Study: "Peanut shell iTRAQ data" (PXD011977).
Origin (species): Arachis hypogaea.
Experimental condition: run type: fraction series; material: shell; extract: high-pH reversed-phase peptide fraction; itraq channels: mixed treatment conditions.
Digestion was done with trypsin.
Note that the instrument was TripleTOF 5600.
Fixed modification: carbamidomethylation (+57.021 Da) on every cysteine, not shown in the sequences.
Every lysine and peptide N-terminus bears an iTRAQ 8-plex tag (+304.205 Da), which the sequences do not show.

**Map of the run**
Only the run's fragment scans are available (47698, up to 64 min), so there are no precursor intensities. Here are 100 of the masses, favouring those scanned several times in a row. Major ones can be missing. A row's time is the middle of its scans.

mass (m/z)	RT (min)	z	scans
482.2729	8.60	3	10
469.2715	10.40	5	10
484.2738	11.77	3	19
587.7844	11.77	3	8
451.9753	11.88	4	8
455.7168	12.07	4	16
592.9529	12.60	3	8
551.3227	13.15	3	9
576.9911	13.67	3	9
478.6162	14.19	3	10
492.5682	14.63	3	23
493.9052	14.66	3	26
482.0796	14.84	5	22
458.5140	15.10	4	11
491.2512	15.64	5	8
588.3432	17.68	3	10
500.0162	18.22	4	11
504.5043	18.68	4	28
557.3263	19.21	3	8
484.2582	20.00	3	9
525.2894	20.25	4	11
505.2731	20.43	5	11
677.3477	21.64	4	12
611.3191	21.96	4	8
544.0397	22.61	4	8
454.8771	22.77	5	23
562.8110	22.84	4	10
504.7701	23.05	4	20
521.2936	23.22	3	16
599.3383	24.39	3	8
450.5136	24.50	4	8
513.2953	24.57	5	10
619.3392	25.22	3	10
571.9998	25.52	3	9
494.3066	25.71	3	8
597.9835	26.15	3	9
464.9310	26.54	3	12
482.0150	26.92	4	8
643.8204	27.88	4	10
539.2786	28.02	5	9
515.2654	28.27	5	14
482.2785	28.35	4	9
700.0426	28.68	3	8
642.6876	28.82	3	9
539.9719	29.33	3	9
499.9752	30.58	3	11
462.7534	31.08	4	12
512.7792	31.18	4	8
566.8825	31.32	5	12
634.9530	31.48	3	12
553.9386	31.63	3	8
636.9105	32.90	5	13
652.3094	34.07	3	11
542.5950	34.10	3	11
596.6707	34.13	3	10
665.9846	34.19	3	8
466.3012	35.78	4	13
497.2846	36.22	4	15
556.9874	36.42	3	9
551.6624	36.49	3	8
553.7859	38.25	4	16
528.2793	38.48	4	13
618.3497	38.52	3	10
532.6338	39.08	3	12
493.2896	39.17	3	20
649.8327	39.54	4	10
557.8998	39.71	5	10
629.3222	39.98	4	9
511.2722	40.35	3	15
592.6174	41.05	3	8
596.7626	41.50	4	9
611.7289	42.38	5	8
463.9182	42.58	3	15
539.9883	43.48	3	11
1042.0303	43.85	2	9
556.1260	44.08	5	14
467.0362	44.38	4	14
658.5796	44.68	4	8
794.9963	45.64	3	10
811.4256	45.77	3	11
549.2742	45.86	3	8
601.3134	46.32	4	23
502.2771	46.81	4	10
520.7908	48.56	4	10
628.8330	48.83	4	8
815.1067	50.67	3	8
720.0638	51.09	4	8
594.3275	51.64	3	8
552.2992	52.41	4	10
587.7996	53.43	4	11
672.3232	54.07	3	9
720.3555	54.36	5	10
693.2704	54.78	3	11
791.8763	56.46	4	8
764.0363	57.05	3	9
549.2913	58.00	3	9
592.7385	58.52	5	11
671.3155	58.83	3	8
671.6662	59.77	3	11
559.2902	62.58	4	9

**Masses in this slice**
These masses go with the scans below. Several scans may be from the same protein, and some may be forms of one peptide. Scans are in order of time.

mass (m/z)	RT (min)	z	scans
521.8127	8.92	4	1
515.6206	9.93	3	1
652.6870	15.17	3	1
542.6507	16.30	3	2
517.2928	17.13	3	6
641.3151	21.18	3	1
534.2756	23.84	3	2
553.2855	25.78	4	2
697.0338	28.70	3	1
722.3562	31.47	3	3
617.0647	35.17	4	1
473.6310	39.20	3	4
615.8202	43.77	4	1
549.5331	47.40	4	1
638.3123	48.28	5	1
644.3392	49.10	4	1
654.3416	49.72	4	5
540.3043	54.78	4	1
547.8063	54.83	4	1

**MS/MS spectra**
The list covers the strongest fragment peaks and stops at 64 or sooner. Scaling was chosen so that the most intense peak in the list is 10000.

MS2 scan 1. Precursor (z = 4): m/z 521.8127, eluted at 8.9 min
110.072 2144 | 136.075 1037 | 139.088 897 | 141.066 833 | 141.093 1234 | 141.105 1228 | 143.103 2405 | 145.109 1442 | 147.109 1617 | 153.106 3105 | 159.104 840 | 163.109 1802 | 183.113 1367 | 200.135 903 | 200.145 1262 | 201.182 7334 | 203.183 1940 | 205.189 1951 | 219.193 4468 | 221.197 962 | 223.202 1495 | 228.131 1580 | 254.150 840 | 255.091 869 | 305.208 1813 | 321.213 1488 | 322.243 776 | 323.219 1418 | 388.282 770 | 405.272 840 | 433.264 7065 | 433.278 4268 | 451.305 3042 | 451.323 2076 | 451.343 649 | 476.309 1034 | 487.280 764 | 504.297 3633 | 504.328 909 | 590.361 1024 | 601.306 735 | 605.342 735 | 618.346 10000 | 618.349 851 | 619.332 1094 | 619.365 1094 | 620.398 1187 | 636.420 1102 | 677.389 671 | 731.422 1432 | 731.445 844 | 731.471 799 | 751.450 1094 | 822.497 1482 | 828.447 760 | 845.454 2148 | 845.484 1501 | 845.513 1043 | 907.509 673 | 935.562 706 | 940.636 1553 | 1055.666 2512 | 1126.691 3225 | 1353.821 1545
Rank 1: QANINIADGKK [0.99]
Protein: Band 7 domain-containing protein (Ahy_A02g009817, A0A445EIG7)
Peaks accounted for: 451.323 y1, 940.636 y3, 1055.666 y4, 1126.691 y5, 620.398 y6++, 1353.821 y7, 433.278 b1, 504.297 b2, 618.349 b3, 731.445 b4, 845.484 b5, 487.280 b2-NH3, 601.306 b3-NH3, 828.447 b5-NH3, 405.272 a1, 476.309 a2, 590.361 a3, 305.208 cleaved tag

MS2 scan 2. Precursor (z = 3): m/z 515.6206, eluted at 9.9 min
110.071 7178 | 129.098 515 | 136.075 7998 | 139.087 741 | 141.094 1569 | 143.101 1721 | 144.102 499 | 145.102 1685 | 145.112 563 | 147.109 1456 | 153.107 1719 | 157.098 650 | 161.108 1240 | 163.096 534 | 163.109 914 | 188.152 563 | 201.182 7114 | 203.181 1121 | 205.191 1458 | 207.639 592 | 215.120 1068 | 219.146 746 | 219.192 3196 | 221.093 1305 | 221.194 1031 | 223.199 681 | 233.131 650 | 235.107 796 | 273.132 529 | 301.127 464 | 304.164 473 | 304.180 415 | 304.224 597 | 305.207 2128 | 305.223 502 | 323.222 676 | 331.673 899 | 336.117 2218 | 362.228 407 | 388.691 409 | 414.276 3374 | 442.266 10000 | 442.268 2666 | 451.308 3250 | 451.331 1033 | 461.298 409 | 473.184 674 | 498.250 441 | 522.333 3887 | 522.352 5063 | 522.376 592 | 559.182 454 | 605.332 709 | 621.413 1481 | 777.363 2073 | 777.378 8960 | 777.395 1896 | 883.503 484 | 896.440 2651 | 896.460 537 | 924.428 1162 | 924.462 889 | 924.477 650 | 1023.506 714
Rank 1: HYGDFVAK [0.99]
Protein: NAD-dependent epimerase/dehydratase domain-containing protein (Ahy_A01g004331, A0A445EVS5)
Peaks accounted for: 451.308 y1, 522.352 y2, 621.413 y3, 883.503 y5, 442.266 y5++, 442.268 b1, 605.332 b2, 331.673 b3++, 777.378 b4, 924.462 b5, 1023.506 b6, 414.276 a1, 896.440 a5, 221.093 internal YG, 336.117 internal YGD, 110.071 imm(H), 136.075 imm(Y), 305.207 cleaved tag

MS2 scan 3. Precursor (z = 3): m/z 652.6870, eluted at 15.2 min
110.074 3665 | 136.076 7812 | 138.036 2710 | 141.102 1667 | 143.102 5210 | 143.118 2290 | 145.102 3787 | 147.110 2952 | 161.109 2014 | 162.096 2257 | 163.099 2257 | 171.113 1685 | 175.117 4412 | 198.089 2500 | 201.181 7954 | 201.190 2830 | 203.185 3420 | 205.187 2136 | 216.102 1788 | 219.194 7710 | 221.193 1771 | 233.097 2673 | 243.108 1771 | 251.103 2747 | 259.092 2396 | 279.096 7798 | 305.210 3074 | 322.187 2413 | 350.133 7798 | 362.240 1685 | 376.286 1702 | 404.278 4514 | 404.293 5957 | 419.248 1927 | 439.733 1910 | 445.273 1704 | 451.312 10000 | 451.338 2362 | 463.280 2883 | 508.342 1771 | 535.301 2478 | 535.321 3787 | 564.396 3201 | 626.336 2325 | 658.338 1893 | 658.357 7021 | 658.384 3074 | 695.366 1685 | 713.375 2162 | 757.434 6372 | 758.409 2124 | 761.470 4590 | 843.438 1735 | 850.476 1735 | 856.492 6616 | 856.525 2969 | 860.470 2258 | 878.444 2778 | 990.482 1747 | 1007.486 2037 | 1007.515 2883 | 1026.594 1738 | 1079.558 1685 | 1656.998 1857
Rank 1: VMTNQEAVNTIK [0.99]
Protein: protein-serine/threonine phosphatase (Ahy_B08g092542, A0A444Y419)
Peaks accounted for: 451.312 y1, 564.396 y2, 404.278 b1, 535.321 b2, 878.444 b5, 1007.515 b6, 761.470 y4-H2O, 860.470 b5-H2O, 990.482 b6-NH3, 376.286 a1, 850.476 a5, 305.210 cleaved tag

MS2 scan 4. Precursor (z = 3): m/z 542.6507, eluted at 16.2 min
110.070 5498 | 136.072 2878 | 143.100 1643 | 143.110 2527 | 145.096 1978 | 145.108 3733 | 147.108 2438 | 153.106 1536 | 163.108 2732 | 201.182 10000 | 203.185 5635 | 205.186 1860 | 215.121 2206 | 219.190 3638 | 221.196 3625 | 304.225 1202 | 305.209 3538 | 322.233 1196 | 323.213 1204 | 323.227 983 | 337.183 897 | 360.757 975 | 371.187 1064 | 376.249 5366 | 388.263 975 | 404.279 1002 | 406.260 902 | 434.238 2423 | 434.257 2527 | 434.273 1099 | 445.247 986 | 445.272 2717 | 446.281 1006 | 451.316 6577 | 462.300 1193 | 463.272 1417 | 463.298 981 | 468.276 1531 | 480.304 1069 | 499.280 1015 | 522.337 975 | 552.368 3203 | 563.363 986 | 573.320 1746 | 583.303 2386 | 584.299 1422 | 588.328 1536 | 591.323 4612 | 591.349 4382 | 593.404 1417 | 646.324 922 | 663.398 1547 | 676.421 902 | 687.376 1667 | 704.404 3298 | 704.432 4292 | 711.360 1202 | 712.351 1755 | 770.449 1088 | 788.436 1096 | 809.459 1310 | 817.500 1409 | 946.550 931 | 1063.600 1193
Rank 1: ASQLLEQTK [0.99]
Protein: Uncharacterized protein (Ahy_A07g033568, A0A445C9V3)
Peaks accounted for: 451.316 y1, 552.368 y2, 809.459 y4, 376.249 b1, 463.272 b2, 591.349 b3, 704.432 b4, 817.500 b5, 946.550 b6, 663.398 y3-NH3, 445.272 b2-H2O, 573.320 b3-H2O, 687.376 b4-NH3, 563.363 a3, 676.421 a4, 371.187 internal LEQ, 305.209 cleaved tag, 446.281 b2-H2O isotope

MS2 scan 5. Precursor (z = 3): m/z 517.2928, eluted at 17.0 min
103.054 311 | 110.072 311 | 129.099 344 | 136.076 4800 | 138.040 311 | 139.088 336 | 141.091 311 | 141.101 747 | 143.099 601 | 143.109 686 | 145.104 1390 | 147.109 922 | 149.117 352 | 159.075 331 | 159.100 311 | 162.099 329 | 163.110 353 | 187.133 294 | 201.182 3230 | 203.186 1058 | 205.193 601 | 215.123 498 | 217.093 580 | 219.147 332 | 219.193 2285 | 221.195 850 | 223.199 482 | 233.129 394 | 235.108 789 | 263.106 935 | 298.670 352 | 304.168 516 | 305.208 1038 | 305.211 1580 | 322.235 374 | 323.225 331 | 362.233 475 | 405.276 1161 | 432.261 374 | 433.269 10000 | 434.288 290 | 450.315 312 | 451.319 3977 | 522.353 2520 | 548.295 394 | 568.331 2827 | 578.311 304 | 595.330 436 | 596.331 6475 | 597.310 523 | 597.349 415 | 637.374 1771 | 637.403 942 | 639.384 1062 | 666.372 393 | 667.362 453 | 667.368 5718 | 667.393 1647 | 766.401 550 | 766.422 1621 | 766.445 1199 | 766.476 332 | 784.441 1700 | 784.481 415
Rank 1: QYAVFDAK [0.99]
Protein: Reticulon-like protein (Ahy_A03g012736, A0A445DU07)
Peaks accounted for: 451.319 y1, 522.353 y2, 637.374 y3, 784.441 y4, 433.269 b1, 596.331 b2, 667.368 b3, 766.445 b4, 434.288 y1-NH3, 578.311 b2-H2O, 405.276 a1, 568.331 a2, 639.384 a3, 235.108 internal YA, 263.106 internal FD, 136.076 imm(Y), 305.211 cleaved tag

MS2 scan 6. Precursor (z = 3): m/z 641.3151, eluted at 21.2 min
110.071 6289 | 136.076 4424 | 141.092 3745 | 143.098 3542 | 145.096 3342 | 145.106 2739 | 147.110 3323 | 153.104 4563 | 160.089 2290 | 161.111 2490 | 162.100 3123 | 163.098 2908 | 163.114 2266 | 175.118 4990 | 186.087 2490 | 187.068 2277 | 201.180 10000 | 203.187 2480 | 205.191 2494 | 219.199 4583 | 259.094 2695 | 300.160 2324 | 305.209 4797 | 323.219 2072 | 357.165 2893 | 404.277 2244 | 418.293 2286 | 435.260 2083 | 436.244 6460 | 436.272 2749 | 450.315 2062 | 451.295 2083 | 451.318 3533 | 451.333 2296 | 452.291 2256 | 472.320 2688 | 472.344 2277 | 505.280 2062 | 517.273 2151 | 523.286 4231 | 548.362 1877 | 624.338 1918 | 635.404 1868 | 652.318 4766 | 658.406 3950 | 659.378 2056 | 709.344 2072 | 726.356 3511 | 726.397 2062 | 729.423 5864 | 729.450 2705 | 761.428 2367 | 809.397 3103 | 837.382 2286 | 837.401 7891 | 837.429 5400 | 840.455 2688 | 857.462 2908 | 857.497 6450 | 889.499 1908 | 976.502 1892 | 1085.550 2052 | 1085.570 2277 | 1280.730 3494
Rank 1: MSEGQPMQAGELIAR [0.99]
Protein: Uncharacterized protein (Ahy_A07g033568, A0A445C9V3)
Peaks accounted for: 175.118 y1, 472.320 y4, 729.423 y7, 857.497 y8, 1085.570 y10, 436.244 b1, 523.286 b2, 652.318 b3, 709.344 b4, 837.401 b5, 840.455 y8-NH3, 505.280 b2-H2O, 624.338 a3, 809.397 a5, 305.209 cleaved tag

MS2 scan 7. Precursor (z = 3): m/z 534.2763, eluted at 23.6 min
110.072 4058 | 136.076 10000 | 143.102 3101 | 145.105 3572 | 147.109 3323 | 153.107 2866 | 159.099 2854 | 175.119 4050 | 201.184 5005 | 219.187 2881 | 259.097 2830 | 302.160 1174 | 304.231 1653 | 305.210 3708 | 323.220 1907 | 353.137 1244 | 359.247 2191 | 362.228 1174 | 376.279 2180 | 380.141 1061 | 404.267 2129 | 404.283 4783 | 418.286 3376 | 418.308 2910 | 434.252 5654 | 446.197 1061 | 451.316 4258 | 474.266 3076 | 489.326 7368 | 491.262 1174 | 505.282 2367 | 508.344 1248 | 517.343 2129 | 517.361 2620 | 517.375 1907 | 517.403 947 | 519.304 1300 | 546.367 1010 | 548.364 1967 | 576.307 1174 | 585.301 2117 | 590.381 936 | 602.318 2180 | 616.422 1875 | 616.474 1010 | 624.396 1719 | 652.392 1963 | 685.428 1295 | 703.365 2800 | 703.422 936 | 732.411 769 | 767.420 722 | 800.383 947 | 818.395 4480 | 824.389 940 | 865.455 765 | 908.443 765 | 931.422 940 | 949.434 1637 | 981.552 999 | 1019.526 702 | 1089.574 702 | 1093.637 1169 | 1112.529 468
Rank 1: IAYMDTQDIAR [0.99]
Protein: NmrA-like domain-containing protein (Ahy_A02g005625, A0A445E766)
Peaks accounted for: 175.119 y1, 359.247 y3, 474.266 y4, 602.318 y5, 703.365 y6, 818.395 y7, 949.434 y8, 1112.529 y9, 418.286 b1, 489.326 b2, 652.392 b3, 585.301 y5-NH3, 800.383 y7-H2O, 931.422 y8-H2O, 624.396 a3, 136.076 imm(Y), 305.210 cleaved tag

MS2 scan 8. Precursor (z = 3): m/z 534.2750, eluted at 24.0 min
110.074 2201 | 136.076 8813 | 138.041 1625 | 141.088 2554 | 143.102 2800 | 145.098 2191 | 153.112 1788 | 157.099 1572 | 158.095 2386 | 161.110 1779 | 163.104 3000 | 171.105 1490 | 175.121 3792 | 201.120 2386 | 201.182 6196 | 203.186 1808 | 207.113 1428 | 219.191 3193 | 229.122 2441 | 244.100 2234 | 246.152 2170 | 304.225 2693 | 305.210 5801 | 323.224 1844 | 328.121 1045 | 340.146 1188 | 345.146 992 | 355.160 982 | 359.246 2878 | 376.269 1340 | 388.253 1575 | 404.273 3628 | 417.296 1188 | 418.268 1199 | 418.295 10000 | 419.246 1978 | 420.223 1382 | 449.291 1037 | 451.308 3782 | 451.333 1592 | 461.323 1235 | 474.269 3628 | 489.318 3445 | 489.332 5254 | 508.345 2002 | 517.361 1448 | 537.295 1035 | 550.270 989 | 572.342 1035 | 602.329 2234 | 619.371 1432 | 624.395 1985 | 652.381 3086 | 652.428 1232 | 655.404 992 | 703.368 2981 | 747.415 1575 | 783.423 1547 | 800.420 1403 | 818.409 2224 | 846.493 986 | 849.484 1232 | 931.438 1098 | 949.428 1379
The same precursor as scan 7 and at about the same time. Recurring here: scan 7's b3, y1, y3, y4, y5, y6, y7 and y8.
Rank 1: IAYMDTQDIAR [0.99]
Protein: NmrA-like domain-containing protein (Ahy_A02g005625, A0A445E766)
Peaks accounted for: 175.121 y1, 246.152 y2, 359.246 y3, 474.269 y4, 602.329 y5, 703.368 y6, 818.409 y7, 949.428 y8, 418.295 b1, 489.332 b2, 652.381 b3, 783.423 b4, 158.095 y1-NH3, 229.122 y2-NH3, 800.420 y7-H2O, 931.438 y8-H2O, 461.323 a2, 624.395 a3, 136.076 imm(Y), 305.210 cleaved tag

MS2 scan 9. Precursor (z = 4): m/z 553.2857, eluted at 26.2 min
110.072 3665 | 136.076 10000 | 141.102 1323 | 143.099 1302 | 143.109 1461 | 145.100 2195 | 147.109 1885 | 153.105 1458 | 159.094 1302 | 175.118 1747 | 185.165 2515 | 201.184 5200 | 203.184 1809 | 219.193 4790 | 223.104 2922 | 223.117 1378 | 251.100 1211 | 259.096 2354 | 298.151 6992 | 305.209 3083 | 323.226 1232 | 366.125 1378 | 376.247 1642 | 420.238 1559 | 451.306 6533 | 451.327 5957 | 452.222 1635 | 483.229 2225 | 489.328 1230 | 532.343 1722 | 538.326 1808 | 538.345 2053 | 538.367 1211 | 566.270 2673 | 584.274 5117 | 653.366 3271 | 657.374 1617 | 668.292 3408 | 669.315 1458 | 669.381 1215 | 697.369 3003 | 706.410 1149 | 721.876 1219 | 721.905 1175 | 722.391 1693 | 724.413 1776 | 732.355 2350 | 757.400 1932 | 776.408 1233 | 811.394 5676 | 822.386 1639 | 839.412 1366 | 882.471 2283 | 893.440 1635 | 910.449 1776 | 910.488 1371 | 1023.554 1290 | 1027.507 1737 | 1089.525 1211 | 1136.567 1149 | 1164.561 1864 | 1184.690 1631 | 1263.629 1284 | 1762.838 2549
Rank 1: unidentified

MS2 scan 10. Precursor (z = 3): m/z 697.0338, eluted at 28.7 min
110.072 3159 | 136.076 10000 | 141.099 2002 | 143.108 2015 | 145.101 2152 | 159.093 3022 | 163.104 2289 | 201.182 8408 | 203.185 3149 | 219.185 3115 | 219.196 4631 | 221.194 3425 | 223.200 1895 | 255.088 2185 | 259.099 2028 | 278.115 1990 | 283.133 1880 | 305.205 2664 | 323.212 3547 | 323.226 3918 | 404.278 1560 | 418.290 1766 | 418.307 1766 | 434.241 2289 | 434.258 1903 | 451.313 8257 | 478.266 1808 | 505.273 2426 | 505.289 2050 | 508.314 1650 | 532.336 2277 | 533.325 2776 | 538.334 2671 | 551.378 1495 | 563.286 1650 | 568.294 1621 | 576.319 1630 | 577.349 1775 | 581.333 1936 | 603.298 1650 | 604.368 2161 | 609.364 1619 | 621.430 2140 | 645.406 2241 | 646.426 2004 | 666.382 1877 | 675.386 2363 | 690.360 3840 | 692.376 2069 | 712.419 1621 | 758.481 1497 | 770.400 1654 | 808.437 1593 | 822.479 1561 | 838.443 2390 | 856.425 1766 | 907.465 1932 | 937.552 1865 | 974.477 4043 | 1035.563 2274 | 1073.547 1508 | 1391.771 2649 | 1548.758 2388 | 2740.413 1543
Rank 1: DIAFAQGTQESSVK [0.70]
Protein: Myb-like domain-containing protein (Ahy_A06g030196, A0A445CVH9), if the peptide is right
Peaks accounted for: 451.313 y1, 533.325 b2, 604.368 b3, 822.479 b5, 770.400 y12-NH3++

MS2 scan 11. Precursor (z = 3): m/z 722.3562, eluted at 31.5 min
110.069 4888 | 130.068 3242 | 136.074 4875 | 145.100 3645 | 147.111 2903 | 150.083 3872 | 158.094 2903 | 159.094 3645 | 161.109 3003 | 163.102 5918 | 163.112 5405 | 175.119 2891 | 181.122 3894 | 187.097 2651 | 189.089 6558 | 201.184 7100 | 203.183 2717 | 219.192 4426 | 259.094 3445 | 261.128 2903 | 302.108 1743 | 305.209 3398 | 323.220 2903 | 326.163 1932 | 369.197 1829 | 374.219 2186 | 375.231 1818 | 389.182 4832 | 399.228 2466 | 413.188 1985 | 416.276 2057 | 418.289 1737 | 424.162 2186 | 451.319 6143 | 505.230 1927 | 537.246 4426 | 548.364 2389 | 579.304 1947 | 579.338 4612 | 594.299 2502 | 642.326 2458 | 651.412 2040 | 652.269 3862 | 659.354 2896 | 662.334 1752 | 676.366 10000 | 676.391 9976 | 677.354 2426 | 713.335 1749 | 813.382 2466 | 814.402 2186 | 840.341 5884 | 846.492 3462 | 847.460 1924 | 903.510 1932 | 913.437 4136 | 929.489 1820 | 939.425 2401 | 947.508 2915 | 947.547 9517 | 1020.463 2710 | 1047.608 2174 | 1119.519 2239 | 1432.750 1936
Rank 1: AEIEGEIGMQQMGLQAR [0.60] or IDRLMELYMRYSDR [0.10]
Protein: Uncharacterized protein (Ahy_B03g066267, A0A445A3N5), if the peptide is right
Peaks accounted for (best match): 175.119 y1, 374.219 y3, 1119.519 y10, 158.094 y1-NH3, 305.209 cleaved tag

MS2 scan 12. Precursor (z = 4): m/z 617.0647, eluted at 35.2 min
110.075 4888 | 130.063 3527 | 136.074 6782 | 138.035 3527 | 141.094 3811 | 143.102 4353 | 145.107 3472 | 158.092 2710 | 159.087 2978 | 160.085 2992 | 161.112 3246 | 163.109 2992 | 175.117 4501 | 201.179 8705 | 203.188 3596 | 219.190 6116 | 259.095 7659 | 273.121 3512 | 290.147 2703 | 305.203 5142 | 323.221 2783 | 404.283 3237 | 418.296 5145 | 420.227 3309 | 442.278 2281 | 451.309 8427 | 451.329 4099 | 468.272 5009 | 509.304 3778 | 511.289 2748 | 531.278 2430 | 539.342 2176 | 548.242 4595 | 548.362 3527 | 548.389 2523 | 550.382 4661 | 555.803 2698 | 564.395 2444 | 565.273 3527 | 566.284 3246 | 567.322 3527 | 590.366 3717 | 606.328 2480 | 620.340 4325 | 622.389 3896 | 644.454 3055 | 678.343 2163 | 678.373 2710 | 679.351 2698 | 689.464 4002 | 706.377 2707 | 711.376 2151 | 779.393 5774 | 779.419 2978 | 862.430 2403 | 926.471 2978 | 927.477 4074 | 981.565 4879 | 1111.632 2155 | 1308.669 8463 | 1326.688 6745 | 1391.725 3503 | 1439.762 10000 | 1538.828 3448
Rank 1: DEKEESLVFTLQFDR isolated at M+1 [0.90]
Protein: Tyrosinase copper-binding domain-containing protein (Ahy_A03g010959, A0A445DP80)
Peaks accounted for: 175.117 y1, 290.147 y2, 565.273 y4, 678.343 y5, 779.393 y6, 926.471 y7, 420.227 b1, 981.565 b3, 555.803 b4++, 620.340 b5++, 1326.688 b6, 1439.762 b7, 1538.828 b8, 158.092 y1-NH3, 273.121 y2-NH3, 548.242 y4-NH3, 531.278 b2-H2O, 1308.669 b6-H2O, 711.376 b7-H2O++, 305.203 cleaved tag, 566.284 y4 isotope, 679.351 y5 isotope, 927.477 y7 isotope

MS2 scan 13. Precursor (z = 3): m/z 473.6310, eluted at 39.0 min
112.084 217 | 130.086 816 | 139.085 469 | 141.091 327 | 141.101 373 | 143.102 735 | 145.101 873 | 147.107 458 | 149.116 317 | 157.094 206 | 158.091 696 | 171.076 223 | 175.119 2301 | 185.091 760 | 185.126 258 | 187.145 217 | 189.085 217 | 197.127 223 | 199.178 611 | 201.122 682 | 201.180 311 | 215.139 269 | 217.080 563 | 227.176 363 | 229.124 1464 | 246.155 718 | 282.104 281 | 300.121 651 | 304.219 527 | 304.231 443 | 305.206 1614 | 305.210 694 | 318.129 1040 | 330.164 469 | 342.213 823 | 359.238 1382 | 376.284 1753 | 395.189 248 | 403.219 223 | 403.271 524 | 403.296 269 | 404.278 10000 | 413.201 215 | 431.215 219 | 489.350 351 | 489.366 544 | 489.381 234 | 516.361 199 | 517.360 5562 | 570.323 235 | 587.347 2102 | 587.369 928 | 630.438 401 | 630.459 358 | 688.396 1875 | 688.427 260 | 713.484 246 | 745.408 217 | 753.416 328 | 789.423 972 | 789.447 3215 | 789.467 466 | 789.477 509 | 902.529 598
Rank 1: VLITTDLLAR [0.99]
Protein: RNA helicase (Ahy_B09g095296, A0A444XDG9)
Peaks accounted for: 175.119 y1, 246.155 y2, 359.238 y3, 587.347 y5, 688.396 y6, 789.447 y7, 902.529 y8, 404.278 b1, 517.360 b2, 630.459 b3, 158.091 y1-NH3, 229.124 y2-NH3, 342.213 y3-NH3, 570.323 y5-NH3, 713.484 b4-H2O, 376.284 a1, 489.366 a2, 185.126 internal LA, 187.145 internal IT-CO, 189.085 internal TD-CO, 197.127 internal IT-H2O, 199.178 internal LI-CO, 215.139 internal IT, 217.080 internal TD, 227.176 internal LI, 300.121 internal TTD-H2O, 318.129 internal TTD, 330.164 internal TDL, 431.215 internal ITTD, 112.084 imm(R-NH3), 305.210 cleaved tag

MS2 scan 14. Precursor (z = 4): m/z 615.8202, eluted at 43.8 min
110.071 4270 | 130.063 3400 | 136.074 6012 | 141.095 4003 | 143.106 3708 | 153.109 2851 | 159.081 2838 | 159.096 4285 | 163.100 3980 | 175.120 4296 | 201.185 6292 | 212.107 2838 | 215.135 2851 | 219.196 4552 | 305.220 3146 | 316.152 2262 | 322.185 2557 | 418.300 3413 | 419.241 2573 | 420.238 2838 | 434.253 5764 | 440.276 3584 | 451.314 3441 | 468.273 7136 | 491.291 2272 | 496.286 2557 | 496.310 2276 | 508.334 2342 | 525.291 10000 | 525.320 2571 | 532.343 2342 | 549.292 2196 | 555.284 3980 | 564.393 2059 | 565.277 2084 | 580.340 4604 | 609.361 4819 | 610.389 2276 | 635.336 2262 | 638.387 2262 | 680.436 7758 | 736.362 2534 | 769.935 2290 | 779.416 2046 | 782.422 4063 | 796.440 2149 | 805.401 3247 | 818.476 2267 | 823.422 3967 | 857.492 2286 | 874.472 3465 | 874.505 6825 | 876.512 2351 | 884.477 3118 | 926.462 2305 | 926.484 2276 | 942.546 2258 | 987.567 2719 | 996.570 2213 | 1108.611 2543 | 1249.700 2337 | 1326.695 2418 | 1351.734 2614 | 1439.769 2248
Rank 1: SNETSIWIVELTQVHAATR isolated at M+1 [0.70] or LDICSSSQKHNNRHR [0.05]
Protein: Amine oxidase (Ahy_B05g078475, A0A444Z768), if the peptide is right
Peaks accounted for (best match): 175.120 y1, 555.284 y5, 782.422 y7, 996.570 y9, 635.336 b3, 736.362 b4, 823.422 b5, 1108.611 y10-NH3, 805.401 b5-H2O, 110.071 imm(H)

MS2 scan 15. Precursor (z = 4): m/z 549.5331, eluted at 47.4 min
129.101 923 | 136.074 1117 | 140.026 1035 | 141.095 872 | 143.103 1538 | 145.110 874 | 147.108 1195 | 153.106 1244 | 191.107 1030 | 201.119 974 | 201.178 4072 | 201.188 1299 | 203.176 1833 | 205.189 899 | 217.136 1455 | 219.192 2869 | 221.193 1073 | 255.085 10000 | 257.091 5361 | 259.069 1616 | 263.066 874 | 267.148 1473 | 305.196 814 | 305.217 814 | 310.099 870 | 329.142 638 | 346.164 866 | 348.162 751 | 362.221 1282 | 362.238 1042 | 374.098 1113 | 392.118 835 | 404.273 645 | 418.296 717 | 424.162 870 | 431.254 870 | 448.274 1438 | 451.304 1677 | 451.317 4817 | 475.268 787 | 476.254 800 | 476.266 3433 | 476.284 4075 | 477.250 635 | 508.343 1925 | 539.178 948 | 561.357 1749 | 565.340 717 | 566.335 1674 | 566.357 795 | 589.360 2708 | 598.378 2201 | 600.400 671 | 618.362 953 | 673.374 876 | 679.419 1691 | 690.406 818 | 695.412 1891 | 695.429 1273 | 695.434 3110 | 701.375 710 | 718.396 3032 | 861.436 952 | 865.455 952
Rank 1: GNLEFFEM[Oxidation]DLLDK [0.99]
Protein: NAD-dependent epimerase/dehydratase domain-containing protein (Ahy_A01g004331, A0A445EVS5)
Peaks accounted for: 451.317 y1, 566.335 y2, 679.419 y3, 362.238 b1, 476.284 b2, 589.360 b3, 718.396 b4, 865.455 b5, 701.375 b4-NH3, 448.274 a2, 561.357 a3, 690.406 a4, 539.178 internal FEM[Oxidation]D

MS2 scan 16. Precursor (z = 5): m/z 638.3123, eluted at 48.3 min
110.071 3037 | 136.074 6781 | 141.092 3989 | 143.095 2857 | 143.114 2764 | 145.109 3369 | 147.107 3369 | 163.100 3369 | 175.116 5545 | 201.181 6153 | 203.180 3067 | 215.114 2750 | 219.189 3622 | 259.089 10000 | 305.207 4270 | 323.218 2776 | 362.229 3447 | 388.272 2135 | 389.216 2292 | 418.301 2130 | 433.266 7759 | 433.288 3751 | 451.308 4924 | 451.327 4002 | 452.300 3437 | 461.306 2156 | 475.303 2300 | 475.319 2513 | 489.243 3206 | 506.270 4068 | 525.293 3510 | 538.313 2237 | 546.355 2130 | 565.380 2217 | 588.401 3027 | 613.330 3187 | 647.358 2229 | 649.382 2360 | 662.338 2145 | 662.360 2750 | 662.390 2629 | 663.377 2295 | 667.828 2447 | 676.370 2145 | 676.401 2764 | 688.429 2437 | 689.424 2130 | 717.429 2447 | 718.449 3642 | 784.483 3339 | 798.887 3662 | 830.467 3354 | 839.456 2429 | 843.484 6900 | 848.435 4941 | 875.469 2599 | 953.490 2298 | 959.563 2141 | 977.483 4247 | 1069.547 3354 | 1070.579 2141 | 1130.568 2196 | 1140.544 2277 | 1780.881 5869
Rank 1: QVDSNELGLFAIFDGHAGHNVPNYLR [0.90]
Protein: protein-serine/threonine phosphatase (Ahy_B08g092542, A0A444Y419)
Peaks accounted for: 175.116 y1, 662.360 y5, 875.469 y7, 1069.547 y9, 667.828 y12++, 798.887 y14++, 1780.881 y16, 433.266 b1, 647.358 b3, 848.435 b5, 977.483 b6, 1130.568 b8-NH3, 389.216 internal GLFA, 110.071 imm(H), 136.074 imm(Y), 305.207 cleaved tag

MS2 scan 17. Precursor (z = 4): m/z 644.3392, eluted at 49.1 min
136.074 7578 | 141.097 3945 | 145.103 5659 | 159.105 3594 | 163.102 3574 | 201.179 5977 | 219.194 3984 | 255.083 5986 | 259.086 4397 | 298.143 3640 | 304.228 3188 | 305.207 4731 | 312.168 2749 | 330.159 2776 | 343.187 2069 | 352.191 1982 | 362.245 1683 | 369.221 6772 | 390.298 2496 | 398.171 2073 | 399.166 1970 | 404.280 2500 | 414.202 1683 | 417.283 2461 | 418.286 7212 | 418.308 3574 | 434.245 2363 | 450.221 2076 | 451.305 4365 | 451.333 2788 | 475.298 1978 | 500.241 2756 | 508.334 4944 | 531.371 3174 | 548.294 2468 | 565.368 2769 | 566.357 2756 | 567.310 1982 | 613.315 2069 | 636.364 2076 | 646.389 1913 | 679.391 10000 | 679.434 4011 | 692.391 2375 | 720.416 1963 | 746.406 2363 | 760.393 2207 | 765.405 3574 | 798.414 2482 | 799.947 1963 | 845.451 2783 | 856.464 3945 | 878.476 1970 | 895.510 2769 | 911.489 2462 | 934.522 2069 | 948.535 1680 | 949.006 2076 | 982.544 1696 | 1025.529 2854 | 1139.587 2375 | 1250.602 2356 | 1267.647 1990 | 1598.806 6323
Rank 1: LFNPSLSQVQNFLEQRPPR [0.45] or LFNPSISQVQNFLEQRPPR [0.45]
Protein: phosphoserine phosphatase (Ahy_B10g105265, A0A444X7N1)
Peaks accounted for (best match): 369.221 y3, 895.510 y7, 692.391 y11++, 1598.806 y13, 799.947 y13++, 856.464 y14++, 948.535 y16++, 418.286 b1, 565.368 b2, 679.391 b3, 352.191 y3-NH3, 636.364 y5-NH3, 765.405 y6-NH3, 878.476 y7-NH3, 1025.529 y8-NH3, 1139.587 y9-NH3, 1267.647 y10-NH3, 845.451 b5-H2O, 390.298 a1, 305.207 cleaved tag

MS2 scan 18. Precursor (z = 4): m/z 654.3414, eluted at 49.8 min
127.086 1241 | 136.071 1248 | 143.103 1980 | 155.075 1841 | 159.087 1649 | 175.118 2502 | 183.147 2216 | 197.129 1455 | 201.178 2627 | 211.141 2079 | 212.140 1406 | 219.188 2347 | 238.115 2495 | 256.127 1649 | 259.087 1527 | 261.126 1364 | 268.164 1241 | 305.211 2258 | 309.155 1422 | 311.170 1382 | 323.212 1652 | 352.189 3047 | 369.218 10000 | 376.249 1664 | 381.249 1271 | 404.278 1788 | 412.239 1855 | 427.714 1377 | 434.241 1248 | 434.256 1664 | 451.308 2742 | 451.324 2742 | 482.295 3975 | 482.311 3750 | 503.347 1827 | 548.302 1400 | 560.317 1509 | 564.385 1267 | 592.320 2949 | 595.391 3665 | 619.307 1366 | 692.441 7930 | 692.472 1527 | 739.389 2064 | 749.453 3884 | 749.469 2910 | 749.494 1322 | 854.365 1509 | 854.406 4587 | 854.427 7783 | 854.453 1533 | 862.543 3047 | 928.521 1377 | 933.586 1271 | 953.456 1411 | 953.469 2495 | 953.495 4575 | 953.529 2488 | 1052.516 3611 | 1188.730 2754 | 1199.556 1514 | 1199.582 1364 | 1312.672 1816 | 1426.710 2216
Rank 1: ETGFDVVM[Oxidation]INPGTALGPLIPPR [0.99]
Protein: NAD-dependent epimerase/dehydratase domain-containing protein (Ahy_A01g004331, A0A445EVS5)
Peaks accounted for: 175.118 y1, 369.218 y3, 482.311 y4, 595.391 y5, 692.441 y6, 749.469 y7, 862.543 y8, 933.586 y9, 1188.730 y12, 434.256 b1, 592.320 b3, 739.389 b4, 854.427 b5, 953.495 b6, 1199.582 b8, 1312.672 b9, 1426.710 b10, 352.189 y3-NH3, 183.147 internal PL-CO, 211.141 internal PL, 238.115 internal PGT-H2O, 256.127 internal PGT, 261.126 internal M[Oxidation]I, 268.164 internal LGP, 381.249 internal LGPL, 305.211 cleaved tag

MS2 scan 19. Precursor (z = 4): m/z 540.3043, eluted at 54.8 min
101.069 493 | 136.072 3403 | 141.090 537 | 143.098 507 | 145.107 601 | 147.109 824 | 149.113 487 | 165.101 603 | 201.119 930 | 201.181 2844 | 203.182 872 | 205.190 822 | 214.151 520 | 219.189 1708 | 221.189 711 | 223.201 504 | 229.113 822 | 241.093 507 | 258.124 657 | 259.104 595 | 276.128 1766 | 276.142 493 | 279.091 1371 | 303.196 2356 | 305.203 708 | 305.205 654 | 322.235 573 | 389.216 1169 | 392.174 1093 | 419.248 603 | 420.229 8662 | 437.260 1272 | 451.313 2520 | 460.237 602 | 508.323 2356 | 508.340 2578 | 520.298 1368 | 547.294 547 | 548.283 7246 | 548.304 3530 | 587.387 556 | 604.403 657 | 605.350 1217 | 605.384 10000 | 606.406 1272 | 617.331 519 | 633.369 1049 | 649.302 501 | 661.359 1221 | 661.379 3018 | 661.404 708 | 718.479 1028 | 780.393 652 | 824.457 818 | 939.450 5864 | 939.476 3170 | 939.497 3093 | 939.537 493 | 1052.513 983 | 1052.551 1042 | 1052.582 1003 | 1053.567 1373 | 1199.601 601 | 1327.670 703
Rank 1: DQIYDIFQLLPGK [0.99]
Protein: RNA helicase (Ahy_B09g095296, A0A444XDG9)
Peaks accounted for: 451.313 y1, 508.340 y2, 605.384 y3, 303.196 y3++, 718.479 y4, 420.229 b1, 548.304 b2, 661.379 b3, 824.457 b4, 939.476 b5, 1052.551 b6, 1199.601 b7, 1327.670 b8, 587.387 y3-H2O, 520.298 a2, 633.369 a3, 201.119 internal DI-CO, 229.113 internal DI, 276.128 internal FQ, 389.216 internal IFQ, 392.174 internal IYD, 101.069 imm(Q), 136.072 imm(Y), 1053.567 b6 isotope

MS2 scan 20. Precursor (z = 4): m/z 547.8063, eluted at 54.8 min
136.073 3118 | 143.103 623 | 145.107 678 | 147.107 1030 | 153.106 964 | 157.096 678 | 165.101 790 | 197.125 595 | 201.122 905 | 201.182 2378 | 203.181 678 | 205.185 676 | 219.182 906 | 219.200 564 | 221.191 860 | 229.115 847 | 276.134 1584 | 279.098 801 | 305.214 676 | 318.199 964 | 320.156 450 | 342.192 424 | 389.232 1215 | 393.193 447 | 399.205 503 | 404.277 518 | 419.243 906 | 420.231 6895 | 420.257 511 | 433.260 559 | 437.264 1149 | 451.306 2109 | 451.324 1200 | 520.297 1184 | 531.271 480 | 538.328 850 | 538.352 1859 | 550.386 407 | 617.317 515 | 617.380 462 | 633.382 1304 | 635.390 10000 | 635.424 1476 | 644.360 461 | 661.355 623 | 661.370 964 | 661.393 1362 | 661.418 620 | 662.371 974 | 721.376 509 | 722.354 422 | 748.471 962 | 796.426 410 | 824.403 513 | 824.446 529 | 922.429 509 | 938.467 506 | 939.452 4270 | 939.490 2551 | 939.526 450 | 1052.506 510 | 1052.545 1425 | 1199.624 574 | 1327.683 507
Rank 1: DQIYDIFQLLPSK [0.99]
Protein: a variant or close relative of RNA helicase (Ahy_B09g095296, A0A444XDG9)
Peaks accounted for: 451.324 y1, 538.352 y2, 635.390 y3, 318.199 y3++, 748.471 y4, 420.231 b1, 661.393 b3, 824.446 b4, 939.490 b5, 1052.545 b6, 1199.624 b7, 1327.683 b8, 617.380 y3-H2O, 531.271 b2-NH3, 644.360 b3-NH3, 922.429 b5-NH3, 520.297 a2, 633.382 a3, 201.122 internal DI-CO, 229.115 internal DI, 276.134 internal FQ, 279.098 internal YD, 136.073 imm(Y), 305.214 cleaved tag

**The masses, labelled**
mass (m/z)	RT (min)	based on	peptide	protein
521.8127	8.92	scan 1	QANINIADGKK	Band 7 domain-containing protein (A0A445EIG7)
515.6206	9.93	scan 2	HYGDFVAK	NAD-dependent epimerase/dehydratase domain-containing protein (A0A445EVS5)
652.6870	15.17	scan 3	VMTNQEAVNTIK	protein-serine/threonine phosphatase (A0A444Y419)
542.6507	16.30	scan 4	ASQLLEQTK	Uncharacterized protein (A0A445C9V3)
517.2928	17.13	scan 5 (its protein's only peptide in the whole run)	QYAVFDAK	Reticulon-like protein (A0A445DU07) (rests on one peptide)
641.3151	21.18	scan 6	MSEGQPMQAGELIAR	Uncharacterized protein (A0A445C9V3)
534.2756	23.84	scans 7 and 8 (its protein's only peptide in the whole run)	IAYMDTQDIAR	NmrA-like domain-containing protein (A0A445E766) (rests on one peptide)
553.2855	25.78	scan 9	unknown	-
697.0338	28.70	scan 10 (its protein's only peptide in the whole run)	DIAFAQGTQESSVK (uncertain)	Myb-like domain-containing protein (A0A445CVH9), if the peptide is right (rests on one peptide)
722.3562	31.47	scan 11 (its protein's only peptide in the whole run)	AEIEGEIGMQQMGLQAR (uncertain)	Uncharacterized protein (A0A445A3N5), if the peptide is right (rests on one peptide)
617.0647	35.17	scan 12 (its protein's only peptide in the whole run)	DEKEESLVFTLQFDR isolated at M+1	Tyrosinase copper-binding domain-containing protein (A0A445DP80) (rests on one peptide)
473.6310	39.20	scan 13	VLITTDLLAR	RNA helicase (A0A444XDG9)
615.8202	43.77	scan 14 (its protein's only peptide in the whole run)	SNETSIWIVELTQVHAATR isolated at M+1 (uncertain)	Amine oxidase (A0A444Z768), if the peptide is right (rests on one peptide)
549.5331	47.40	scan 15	GNLEFFEM[Oxidation]DLLDK	NAD-dependent epimerase/dehydratase domain-containing protein (A0A445EVS5)
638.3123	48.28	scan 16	QVDSNELGLFAIFDGHAGHNVPNYLR	protein-serine/threonine phosphatase (A0A444Y419)
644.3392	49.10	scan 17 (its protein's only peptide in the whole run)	LFNPSLSQVQNFLEQRPPR (I or L uncertain)	phosphoserine phosphatase (A0A444X7N1) (rests on one peptide)
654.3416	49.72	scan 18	ETGFDVVM[Oxidation]INPGTALGPLIPPR	NAD-dependent epimerase/dehydratase domain-containing protein (A0A445EVS5)
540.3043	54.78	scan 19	DQIYDIFQLLPGK	RNA helicase (A0A444XDG9)
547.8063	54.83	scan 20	DQIYDIFQLLPSK	a variant or close relative of RNA helicase (A0A444XDG9)

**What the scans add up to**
- Scans 2, 15 and 18: 3 peptides of NAD-dependent epimerase/dehydratase domain-containing protein (Ahy_A01g004331, A0A445EVS5). These scans cover residues 53-65, 176-197 and 254-261 of its 319 residues.
- Scans 3 and 16: 2 peptides of protein-serine/threonine phosphatase (Ahy_B08g092542, A0A444Y419). These scans cover residues 59-84 and 239-250 of its 283 residues.
- Scans 4 and 6: 2 peptides of Uncharacterized protein (Ahy_A07g033568, A0A445C9V3). These scans cover residues 733-747 and 1000-1008 of its 2263 residues.
- Scans 13, 19 and 20: 3 peptides of RNA helicase (Ahy_B09g095296, A0A444XDG9) or of its close relatives.